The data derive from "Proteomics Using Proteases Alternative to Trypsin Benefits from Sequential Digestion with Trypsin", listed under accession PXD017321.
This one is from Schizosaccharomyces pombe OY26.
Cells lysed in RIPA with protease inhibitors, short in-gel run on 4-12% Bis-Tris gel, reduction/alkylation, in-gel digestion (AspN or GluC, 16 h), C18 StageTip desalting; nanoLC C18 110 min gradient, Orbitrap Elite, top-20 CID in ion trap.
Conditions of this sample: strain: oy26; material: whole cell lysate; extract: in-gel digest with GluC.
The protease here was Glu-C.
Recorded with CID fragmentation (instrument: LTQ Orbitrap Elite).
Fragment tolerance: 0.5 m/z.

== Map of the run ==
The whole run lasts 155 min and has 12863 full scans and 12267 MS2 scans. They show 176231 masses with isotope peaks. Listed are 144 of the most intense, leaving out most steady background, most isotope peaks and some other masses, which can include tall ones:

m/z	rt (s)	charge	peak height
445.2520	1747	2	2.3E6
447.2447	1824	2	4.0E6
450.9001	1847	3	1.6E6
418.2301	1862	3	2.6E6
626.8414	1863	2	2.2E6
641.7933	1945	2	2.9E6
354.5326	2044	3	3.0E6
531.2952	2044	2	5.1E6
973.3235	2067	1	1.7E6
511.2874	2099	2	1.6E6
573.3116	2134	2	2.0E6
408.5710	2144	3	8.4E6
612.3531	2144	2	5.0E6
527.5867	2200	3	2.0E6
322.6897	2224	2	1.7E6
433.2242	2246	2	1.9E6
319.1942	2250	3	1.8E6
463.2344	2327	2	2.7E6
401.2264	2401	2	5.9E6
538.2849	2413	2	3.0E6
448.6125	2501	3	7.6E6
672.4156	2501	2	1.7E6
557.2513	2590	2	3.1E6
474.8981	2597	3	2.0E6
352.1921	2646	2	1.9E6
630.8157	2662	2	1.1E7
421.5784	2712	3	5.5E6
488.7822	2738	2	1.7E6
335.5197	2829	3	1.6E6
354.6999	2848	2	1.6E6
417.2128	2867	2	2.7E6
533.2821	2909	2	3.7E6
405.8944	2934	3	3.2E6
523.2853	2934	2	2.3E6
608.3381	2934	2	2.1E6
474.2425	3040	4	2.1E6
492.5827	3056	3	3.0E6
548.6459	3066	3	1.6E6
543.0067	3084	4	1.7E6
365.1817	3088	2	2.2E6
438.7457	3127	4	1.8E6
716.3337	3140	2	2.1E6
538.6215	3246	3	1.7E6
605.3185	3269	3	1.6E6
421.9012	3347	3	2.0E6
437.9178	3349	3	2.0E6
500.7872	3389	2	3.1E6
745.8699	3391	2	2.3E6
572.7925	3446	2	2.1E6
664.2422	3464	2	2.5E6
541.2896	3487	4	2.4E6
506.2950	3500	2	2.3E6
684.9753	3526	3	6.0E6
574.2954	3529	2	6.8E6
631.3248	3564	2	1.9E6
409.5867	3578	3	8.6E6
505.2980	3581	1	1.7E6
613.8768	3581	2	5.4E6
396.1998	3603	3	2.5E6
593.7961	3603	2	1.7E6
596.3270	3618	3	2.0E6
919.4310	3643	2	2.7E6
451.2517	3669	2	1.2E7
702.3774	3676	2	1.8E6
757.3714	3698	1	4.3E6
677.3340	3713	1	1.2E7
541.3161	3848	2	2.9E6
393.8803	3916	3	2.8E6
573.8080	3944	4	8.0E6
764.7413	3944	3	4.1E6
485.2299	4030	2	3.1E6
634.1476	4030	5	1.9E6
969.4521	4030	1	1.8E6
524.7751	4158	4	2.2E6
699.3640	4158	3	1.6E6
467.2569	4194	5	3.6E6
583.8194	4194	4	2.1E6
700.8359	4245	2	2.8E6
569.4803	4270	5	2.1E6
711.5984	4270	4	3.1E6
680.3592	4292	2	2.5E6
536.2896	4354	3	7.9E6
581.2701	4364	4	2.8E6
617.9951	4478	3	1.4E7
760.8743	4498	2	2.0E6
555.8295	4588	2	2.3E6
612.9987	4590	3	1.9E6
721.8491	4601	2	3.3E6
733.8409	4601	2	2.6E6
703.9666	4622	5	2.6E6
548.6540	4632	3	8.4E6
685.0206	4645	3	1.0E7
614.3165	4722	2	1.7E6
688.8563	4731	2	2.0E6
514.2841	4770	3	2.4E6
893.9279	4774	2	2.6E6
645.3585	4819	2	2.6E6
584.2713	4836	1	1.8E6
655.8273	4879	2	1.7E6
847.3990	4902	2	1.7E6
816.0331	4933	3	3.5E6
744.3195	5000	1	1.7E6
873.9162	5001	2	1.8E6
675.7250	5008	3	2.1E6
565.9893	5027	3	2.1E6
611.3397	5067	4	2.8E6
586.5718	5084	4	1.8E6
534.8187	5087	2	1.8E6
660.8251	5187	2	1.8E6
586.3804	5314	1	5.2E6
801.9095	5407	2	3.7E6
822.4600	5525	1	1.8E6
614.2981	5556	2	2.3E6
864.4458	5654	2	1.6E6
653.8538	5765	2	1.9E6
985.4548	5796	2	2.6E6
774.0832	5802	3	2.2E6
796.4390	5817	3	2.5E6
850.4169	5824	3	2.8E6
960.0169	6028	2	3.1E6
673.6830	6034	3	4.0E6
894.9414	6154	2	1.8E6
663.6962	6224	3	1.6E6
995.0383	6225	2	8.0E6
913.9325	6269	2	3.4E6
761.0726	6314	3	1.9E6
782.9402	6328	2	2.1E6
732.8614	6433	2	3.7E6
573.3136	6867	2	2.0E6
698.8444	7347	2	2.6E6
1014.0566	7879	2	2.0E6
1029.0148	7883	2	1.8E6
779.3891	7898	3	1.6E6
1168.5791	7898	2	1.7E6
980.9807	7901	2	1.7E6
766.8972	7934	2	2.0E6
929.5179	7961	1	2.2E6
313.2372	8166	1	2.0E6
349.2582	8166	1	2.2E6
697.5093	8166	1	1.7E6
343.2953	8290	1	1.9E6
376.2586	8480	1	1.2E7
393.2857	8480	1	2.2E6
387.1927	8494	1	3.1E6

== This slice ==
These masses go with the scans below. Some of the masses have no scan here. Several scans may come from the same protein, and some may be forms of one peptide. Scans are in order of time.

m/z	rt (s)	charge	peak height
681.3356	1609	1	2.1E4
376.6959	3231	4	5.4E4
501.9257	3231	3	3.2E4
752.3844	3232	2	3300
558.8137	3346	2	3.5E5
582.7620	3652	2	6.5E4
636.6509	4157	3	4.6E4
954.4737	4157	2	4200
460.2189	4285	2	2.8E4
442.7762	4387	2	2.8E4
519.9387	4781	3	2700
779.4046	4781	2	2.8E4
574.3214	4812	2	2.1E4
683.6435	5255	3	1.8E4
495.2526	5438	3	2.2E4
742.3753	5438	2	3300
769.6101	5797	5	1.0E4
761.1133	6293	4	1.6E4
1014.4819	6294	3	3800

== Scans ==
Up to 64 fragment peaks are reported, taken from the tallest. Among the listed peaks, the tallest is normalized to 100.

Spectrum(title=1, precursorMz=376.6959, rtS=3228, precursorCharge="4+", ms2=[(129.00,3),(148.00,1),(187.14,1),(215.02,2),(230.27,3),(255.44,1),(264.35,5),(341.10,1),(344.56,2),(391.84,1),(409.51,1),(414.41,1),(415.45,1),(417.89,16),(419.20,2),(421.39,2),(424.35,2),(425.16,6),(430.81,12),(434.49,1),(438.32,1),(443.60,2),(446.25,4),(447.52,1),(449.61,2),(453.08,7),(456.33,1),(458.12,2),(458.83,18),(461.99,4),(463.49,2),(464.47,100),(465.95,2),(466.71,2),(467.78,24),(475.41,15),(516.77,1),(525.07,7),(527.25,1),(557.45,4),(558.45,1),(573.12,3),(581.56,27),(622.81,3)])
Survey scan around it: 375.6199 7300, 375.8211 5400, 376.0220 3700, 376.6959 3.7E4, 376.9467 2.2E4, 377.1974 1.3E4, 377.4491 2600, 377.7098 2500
Matched peaks: 264.35 [y4 2+], 417.89 [y6 2+ +FC[+57.0215]], 475.41 [y7 2+ +D], 525.07 [y8 2+ +V], 581.56 [y9 2+ +L], 430.81 [y10 3+ +K], 464.47 [y11 3+ +T]
Match: LTKLVDFC[+57.0215]KNHE - firm
From: Probable hydroxyacylglutathione hydrolase glo2 (glo2, Q9UT36)

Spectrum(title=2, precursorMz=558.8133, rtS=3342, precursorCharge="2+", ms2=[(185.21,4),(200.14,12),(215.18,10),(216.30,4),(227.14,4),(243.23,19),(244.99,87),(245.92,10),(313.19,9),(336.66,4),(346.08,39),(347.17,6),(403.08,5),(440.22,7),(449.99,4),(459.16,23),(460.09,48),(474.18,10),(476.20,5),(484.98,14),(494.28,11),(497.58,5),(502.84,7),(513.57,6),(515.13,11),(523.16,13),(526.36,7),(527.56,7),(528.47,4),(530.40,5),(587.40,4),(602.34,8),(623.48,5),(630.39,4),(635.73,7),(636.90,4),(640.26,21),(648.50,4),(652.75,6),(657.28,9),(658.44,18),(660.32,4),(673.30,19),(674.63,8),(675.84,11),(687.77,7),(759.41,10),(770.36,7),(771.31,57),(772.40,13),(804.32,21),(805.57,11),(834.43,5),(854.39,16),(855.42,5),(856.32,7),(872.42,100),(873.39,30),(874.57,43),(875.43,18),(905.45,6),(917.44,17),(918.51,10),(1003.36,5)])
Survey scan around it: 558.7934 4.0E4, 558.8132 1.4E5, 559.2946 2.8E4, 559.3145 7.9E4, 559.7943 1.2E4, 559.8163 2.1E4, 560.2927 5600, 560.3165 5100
Matched peaks: none
Match: unidentified

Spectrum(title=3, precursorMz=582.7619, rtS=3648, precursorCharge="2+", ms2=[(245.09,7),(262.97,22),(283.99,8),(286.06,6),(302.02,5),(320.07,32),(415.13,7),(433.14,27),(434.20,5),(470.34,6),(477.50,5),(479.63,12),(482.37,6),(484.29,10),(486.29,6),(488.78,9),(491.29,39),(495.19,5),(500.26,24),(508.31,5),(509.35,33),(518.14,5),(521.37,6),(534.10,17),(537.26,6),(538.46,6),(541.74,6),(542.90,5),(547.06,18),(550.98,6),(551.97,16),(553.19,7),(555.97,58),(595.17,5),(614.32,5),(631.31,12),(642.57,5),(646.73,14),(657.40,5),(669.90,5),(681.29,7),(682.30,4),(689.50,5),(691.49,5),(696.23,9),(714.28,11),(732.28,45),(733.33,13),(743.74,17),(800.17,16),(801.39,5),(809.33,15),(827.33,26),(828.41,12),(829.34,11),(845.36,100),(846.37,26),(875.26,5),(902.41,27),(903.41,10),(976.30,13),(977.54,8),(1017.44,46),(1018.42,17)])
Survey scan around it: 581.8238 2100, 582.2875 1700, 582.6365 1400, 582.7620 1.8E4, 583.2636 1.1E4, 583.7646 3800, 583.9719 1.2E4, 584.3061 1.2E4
Matched peaks: 262.97 [y2 +DE], 320.07 [y3 +G], 433.14 [y4 +I], 534.10 [y5 +T], 681.29 [y6 +F], 875.26 [y8 +GH], 976.30 [y9 +T], 488.78 [y9 2+], 484.29 [b5], 631.31 [b6 +F], 732.28 [b7 +T], 845.36 [b8 +I], 902.41 [b9 +G], 1017.44 [b10 +D], 509.35 [b10 2+], 245.09 [y2-H2O], 302.02 [y3-H2O], 415.13 [y4-H2O], 714.28 [b7-H2O], 827.33 [b8-H2O], 434.20 [y4 isotope], 733.33 [b7 isotope], 828.41 [b8-H2O isotope], 846.37 [b8 isotope], 903.41 [b9 isotope], 1018.42 [b10 isotope]
Match: STTGHFTIGDE - firm
From: Probable hydroxyacylglutathione hydrolase glo2 (glo2, Q9UT36)

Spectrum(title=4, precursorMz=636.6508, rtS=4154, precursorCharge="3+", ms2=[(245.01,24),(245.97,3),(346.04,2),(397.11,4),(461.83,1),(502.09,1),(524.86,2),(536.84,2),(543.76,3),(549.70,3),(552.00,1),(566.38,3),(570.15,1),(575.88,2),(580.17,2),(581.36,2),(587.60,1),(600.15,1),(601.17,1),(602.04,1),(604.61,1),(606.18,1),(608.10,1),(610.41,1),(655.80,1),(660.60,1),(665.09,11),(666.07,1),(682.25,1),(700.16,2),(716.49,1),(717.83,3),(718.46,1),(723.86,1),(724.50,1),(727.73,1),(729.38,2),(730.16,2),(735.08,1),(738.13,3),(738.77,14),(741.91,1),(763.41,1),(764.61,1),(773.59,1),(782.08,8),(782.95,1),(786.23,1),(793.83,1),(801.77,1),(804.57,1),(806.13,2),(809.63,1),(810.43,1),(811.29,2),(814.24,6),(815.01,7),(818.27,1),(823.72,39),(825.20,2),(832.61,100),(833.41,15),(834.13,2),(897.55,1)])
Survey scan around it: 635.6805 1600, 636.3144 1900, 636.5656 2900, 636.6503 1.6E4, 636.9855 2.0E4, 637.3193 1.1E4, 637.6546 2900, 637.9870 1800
Matched peaks: 245.01 [y2 +PE], 580.17 [y5 +FST], 397.11 [b7 2+], 738.77 [b13 2+], 782.08 [b14 2+ +S], 832.61 [b15 2+ +T], 665.09 [b12 2+ or b6], 823.72 [b15-H2O 2+ or b15-NH3 2+]
Match: YTKSNAKFSSTIFSTPE - good
From: Probable hydroxyacylglutathione hydrolase glo2 (glo2, Q9UT36)

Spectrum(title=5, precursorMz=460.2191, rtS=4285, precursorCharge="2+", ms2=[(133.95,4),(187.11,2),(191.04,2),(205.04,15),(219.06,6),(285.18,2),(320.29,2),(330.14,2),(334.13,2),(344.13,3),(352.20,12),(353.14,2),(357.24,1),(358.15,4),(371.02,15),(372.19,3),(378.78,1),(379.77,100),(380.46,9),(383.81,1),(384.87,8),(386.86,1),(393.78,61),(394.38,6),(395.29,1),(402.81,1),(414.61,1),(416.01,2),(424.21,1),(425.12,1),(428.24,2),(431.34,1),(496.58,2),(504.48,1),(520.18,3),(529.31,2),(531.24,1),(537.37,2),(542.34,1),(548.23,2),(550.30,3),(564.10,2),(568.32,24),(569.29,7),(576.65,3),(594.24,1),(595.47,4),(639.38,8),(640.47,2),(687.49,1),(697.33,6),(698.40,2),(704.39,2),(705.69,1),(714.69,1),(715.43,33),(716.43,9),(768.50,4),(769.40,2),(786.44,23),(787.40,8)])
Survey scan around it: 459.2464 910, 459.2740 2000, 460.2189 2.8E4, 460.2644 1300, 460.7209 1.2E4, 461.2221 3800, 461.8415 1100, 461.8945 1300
Matched peaks: 133.95 [y1 +D], 205.04 [y2 +A], 352.20 [y3 +F], 372.19 [b3 +FHS], 568.32 [b5 +PV], 715.43 [b6 +F], 786.44 [b7 +A], 393.78 [b7 2+], 550.30 [b5-H2O], 697.33 [b6-H2O], 768.50 [b7-H2O], 384.87 [b7-H2O 2+], 344.13 [a3], 353.14 [y3 isotope], 569.29 [b5 isotope], 698.40 [b6-H2O isotope], 716.43 [b6 isotope], 769.40 [b7-H2O isotope], 787.40 [b7 isotope]
Match: FHSPVFAD - firm
From: Probable glutamate--tRNA ligase, cytoplasmic (gus1, O13775)

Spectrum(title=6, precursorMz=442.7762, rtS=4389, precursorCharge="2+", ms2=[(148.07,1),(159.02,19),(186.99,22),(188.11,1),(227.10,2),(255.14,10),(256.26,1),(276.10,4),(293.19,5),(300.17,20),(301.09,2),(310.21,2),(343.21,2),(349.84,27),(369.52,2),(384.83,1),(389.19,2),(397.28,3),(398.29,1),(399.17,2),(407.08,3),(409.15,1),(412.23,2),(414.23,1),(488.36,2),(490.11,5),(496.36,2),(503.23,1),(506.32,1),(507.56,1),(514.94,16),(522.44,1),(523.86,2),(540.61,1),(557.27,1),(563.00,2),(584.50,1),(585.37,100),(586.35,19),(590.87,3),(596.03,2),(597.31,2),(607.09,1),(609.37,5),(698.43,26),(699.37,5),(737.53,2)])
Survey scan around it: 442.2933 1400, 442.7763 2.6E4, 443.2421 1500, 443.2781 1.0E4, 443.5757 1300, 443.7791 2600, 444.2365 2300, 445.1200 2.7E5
Matched peaks: 276.10 [y2 +KE], 389.19 [y3 +I], 488.36 [y4 +V], 585.37 [y5 +P], 293.19 [y5 2+], 698.43 [y6 +I], 349.84 [y6 2+], 186.99 [b2 +SV], 300.17 [b3 +I], 397.28 [b4 +P], 609.37 [b6 +VI], 737.53 [b7 +K], 159.02 [a2], 586.35 [y5 isotope], 699.37 [y6 isotope]
Match: SVIPVIKE - firm
From: Probable hydroxyacylglutathione hydrolase glo2 (glo2, Q9UT36)

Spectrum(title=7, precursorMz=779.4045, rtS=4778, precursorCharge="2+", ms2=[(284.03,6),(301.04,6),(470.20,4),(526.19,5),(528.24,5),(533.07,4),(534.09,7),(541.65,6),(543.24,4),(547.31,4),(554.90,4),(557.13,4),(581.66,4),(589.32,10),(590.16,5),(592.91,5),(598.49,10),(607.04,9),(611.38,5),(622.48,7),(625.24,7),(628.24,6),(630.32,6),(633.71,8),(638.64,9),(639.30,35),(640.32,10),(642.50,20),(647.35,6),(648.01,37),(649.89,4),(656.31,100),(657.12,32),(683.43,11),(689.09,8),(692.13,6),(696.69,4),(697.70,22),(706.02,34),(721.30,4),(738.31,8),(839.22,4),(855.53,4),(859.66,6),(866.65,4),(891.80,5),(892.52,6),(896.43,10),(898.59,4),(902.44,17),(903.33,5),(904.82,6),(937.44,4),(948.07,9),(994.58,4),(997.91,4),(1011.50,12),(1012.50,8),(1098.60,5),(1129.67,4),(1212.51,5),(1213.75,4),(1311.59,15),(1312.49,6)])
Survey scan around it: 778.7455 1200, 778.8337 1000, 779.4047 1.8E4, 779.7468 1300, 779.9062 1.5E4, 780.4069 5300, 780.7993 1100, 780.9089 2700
Matched peaks: 547.31 [y5], 902.44 [y8 +KNL], 1129.67 [y10 +NI], 301.04 [b2 +WN], 543.24 [b4 +QN], 656.31 [b5 +I], 898.59 [b7 +KN], 1011.50 [b8 +L], 1098.60 [b9 +S], 1212.51 [b10 +N], 607.04 [b10 2+], 1311.59 [b11 +V], 706.02 [b12 2+ +V], 284.03 [b2-NH3], 526.19 [b4-NH3], 639.30 [b5-NH3], 994.58 [b8-NH3], 628.24 [a5], 640.32 [b5-NH3 isotope], 657.12 [b5 isotope], 903.33 [y8 isotope], 1012.50 [b8 isotope], 1312.49 [b11 isotope]
Match: WNQNIKNLSNVVE - firm
From: Probable 26S proteasome regulatory subunit rpn9 (rpn9, Q9US13)

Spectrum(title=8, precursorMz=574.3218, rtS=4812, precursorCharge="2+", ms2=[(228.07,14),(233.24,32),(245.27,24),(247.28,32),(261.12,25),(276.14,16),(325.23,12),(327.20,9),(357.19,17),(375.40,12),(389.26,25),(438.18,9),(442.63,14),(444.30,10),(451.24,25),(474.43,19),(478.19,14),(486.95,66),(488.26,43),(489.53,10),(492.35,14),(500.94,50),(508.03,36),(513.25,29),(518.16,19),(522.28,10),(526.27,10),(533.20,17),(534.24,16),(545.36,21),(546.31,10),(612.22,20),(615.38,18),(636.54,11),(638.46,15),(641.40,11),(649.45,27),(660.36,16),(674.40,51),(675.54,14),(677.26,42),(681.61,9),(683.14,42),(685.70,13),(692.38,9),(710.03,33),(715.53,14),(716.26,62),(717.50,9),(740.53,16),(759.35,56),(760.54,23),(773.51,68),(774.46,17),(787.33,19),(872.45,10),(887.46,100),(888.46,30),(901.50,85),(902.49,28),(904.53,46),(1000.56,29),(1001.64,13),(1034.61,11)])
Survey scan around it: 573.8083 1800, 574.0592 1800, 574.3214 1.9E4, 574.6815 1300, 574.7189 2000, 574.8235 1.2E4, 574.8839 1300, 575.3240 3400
Matched peaks: 247.28 [y2 +VE], 660.36 [y6], 759.35 [y7 +V], 887.46 [y8 +K], 444.30 [y8 2+], 1034.61 [y9 +F], 261.12 [b2 +IF], 389.26 [b3 +K], 488.26 [b4 +V], 545.36 [b5 +G], 674.40 [b6 +E], 773.51 [b7 +V], 901.50 [b8 +Q], 1000.56 [b9 +V], 500.94 [b9 2+], 357.19 [y3-H2O], 233.24 [a2], 675.54 [b6 isotope], 760.54 [y7 isotope], 774.46 [b7 isotope], 888.46 [y8 isotope], 902.49 [b8 isotope], 1001.64 [b9 isotope]
Match: IFKVGEVQVE - firm
From: Probable hydroxyacylglutathione hydrolase glo2 (glo2, Q9UT36)

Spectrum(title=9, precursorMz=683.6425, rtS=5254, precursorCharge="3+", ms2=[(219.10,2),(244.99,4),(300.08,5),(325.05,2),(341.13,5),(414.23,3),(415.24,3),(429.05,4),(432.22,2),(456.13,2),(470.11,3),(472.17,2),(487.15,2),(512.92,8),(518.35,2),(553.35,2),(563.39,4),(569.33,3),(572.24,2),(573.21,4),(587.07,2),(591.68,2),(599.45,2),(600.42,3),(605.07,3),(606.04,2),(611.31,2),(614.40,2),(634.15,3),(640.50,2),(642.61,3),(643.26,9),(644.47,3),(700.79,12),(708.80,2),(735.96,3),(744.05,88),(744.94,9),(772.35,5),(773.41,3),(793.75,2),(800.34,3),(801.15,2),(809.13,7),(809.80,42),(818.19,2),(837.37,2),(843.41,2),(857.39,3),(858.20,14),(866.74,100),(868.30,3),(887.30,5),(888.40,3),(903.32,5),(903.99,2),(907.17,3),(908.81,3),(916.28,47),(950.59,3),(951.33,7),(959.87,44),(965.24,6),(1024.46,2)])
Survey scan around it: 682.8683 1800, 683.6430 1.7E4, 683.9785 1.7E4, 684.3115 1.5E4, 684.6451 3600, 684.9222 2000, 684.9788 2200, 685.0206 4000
Matched peaks: 244.99 [y2 +PE], 472.17 [y4 +RA], 573.21 [y5 +T], 772.35 [y7 +QA], 887.30 [y8 +D], 1024.46 [y9 +H], 512.92 [y9 2+], 569.33 [y10 2+ +L], 643.26 [y11 2+ +F], 700.79 [y12 2+ +D], 744.05 [y13 2+ +S], 809.80 [y14 2+ +M], 866.74 [y15 2+ +N], 916.28 [y16 2+ +V], 959.87 [y17 2+ +S], 219.10 [b2 +MS], 432.22 [b4 +VN], 300.08 [b3-H2O], 858.20 [b15-H2O 2+ or y15-NH3 2+], 773.41 [y7 isotope], 888.40 [y8 isotope]
Match: MSVNMSDFLHDQATRAPE - firm
From: Probable 26S proteasome regulatory subunit rpn9 (rpn9, Q9US13)

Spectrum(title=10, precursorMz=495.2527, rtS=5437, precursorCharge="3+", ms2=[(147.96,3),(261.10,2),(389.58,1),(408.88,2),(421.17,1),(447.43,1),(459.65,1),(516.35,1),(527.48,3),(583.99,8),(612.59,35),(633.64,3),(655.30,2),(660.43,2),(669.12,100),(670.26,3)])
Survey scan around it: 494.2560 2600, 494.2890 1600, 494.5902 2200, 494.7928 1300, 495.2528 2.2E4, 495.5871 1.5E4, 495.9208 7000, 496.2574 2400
Matched peaks: 147.96 [y1 +E], 261.10 [y2 +L], 527.48 [b8 2+], 583.99 [b9 2+ +L], 612.59 [b10 2+ +G], 669.12 [b11 2+ +L]
Match: KKFNPFMC[+57.0215]LGLE - good
From: Probable hydroxyacylglutathione hydrolase glo2 (glo2, Q9UT36)

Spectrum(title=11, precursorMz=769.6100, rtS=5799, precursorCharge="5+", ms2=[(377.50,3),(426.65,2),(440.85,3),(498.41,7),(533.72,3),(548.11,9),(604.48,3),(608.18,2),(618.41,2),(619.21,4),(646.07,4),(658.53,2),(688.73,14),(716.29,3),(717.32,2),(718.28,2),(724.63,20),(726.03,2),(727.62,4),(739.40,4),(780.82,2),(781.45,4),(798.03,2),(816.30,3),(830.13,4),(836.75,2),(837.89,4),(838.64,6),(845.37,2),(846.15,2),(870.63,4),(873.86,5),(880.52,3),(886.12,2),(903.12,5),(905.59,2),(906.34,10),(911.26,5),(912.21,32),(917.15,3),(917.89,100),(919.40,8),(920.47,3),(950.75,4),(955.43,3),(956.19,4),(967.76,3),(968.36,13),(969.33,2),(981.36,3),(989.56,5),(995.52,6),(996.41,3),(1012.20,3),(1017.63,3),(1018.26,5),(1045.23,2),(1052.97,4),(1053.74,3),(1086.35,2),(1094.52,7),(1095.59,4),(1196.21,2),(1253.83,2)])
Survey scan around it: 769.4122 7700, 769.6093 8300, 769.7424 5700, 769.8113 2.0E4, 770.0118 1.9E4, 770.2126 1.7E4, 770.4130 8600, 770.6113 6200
Matched peaks: 724.63 [y13 2+], 968.36 [y17 2+], 1017.63 [y18 2+ +V], 917.89 [y25 3+], 781.45 [b6], 880.52 [b7 +V], 995.52 [b8 +D], 1094.52 [b9 +V], 548.11 [b9 2+], 906.34 [b16 2+], 1012.20 [b18 2+ +VL], 996.41 [b8 isotope], 1095.59 [b9 isotope]
Match: RKGYYIVDVPFDGTQAVLFNIPDGKTVNRYGVKN - good
From: Probable glutamate--tRNA ligase, cytoplasmic (gus1, O13775)

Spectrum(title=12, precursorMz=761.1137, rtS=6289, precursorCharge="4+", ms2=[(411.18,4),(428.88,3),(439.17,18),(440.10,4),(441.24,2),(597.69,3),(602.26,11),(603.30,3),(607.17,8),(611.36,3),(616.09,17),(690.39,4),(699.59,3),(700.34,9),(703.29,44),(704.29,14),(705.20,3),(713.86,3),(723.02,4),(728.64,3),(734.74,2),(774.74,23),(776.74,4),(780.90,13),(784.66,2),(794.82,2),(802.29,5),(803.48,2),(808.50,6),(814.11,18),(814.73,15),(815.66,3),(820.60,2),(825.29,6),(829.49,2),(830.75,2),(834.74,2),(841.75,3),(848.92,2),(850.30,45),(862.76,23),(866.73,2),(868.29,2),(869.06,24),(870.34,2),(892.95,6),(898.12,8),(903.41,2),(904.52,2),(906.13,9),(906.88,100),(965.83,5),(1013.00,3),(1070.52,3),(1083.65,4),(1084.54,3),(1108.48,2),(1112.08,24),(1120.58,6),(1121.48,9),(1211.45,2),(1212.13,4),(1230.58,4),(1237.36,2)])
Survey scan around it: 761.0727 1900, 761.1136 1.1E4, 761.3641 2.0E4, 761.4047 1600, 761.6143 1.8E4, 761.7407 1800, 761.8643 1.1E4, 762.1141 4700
Matched peaks: 439.17 [y4], 602.26 [y5 +Y], 703.29 [y6 +T], 802.29 [y7 +V], 903.41 [y8 +T], 1230.58 [y11 +PDD], 616.09 [y11 2+], 814.73 [b15 2+], 850.30 [b16 2+ +A], 906.88 [b17 2+ +L], 1120.58 [b21 2+], 440.10 [y4 isotope], 603.30 [y5 isotope], 704.29 [y6 isotope], 803.48 [y7 isotope]
Match: GDAKQMDYALNHVLAALPDDTVTYPGHE - good
From: Probable hydroxyacylglutathione hydrolase glo2 (glo2, Q9UT36)

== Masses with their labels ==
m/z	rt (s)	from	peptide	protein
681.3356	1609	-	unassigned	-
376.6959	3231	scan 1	LTKLVDFC[+57.0215]KNHE	glo2
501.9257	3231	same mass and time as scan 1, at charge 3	LTKLVDFC[+57.0215]KNHE	glo2
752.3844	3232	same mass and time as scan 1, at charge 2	LTKLVDFC[+57.0215]KNHE	glo2
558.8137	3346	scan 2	unassigned	-
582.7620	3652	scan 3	STTGHFTIGDE	glo2
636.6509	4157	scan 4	YTKSNAKFSSTIFSTPE	glo2
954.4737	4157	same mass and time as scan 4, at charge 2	YTKSNAKFSSTIFSTPE	glo2
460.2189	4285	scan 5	FHSPVFAD	gus1
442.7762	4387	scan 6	SVIPVIKE	glo2
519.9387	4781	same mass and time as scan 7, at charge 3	WNQNIKNLSNVVE	rpn9
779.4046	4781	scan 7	WNQNIKNLSNVVE	rpn9
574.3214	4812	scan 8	IFKVGEVQVE	glo2
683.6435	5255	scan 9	MSVNMSDFLHDQATRAPE	rpn9
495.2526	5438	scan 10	KKFNPFMC[+57.0215]LGLE	glo2
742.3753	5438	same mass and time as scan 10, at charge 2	KKFNPFMC[+57.0215]LGLE	glo2
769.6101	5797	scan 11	RKGYYIVDVPFDGTQAVLFNIPDGKTVNRYGVKN	gus1
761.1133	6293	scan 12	GDAKQMDYALNHVLAALPDDTVTYPGHE	glo2
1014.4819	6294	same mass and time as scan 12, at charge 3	GDAKQMDYALNHVLAALPDDTVTYPGHE	glo2

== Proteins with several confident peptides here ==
- Scans 1, 3, 4, 6, 8, 10 and 12: 7 peptides of Probable hydroxyacylglutathione hydrolase glo2 (glo2, Q9UT36). These scans cover residues 40-47, 102-111 and 152-231 of its 256 residues.
- Scans 5 and 11: 2 peptides of Probable glutamate--tRNA ligase, cytoplasmic (gus1, O13775). These scans cover residues 660-667 and 683-716 of its 716 residues.
- Scans 7 and 9: 2 peptides of Probable 26S proteasome regulatory subunit rpn9 (rpn9, Q9US13). These scans cover residues 5-22 and 361-373 of its 381 residues.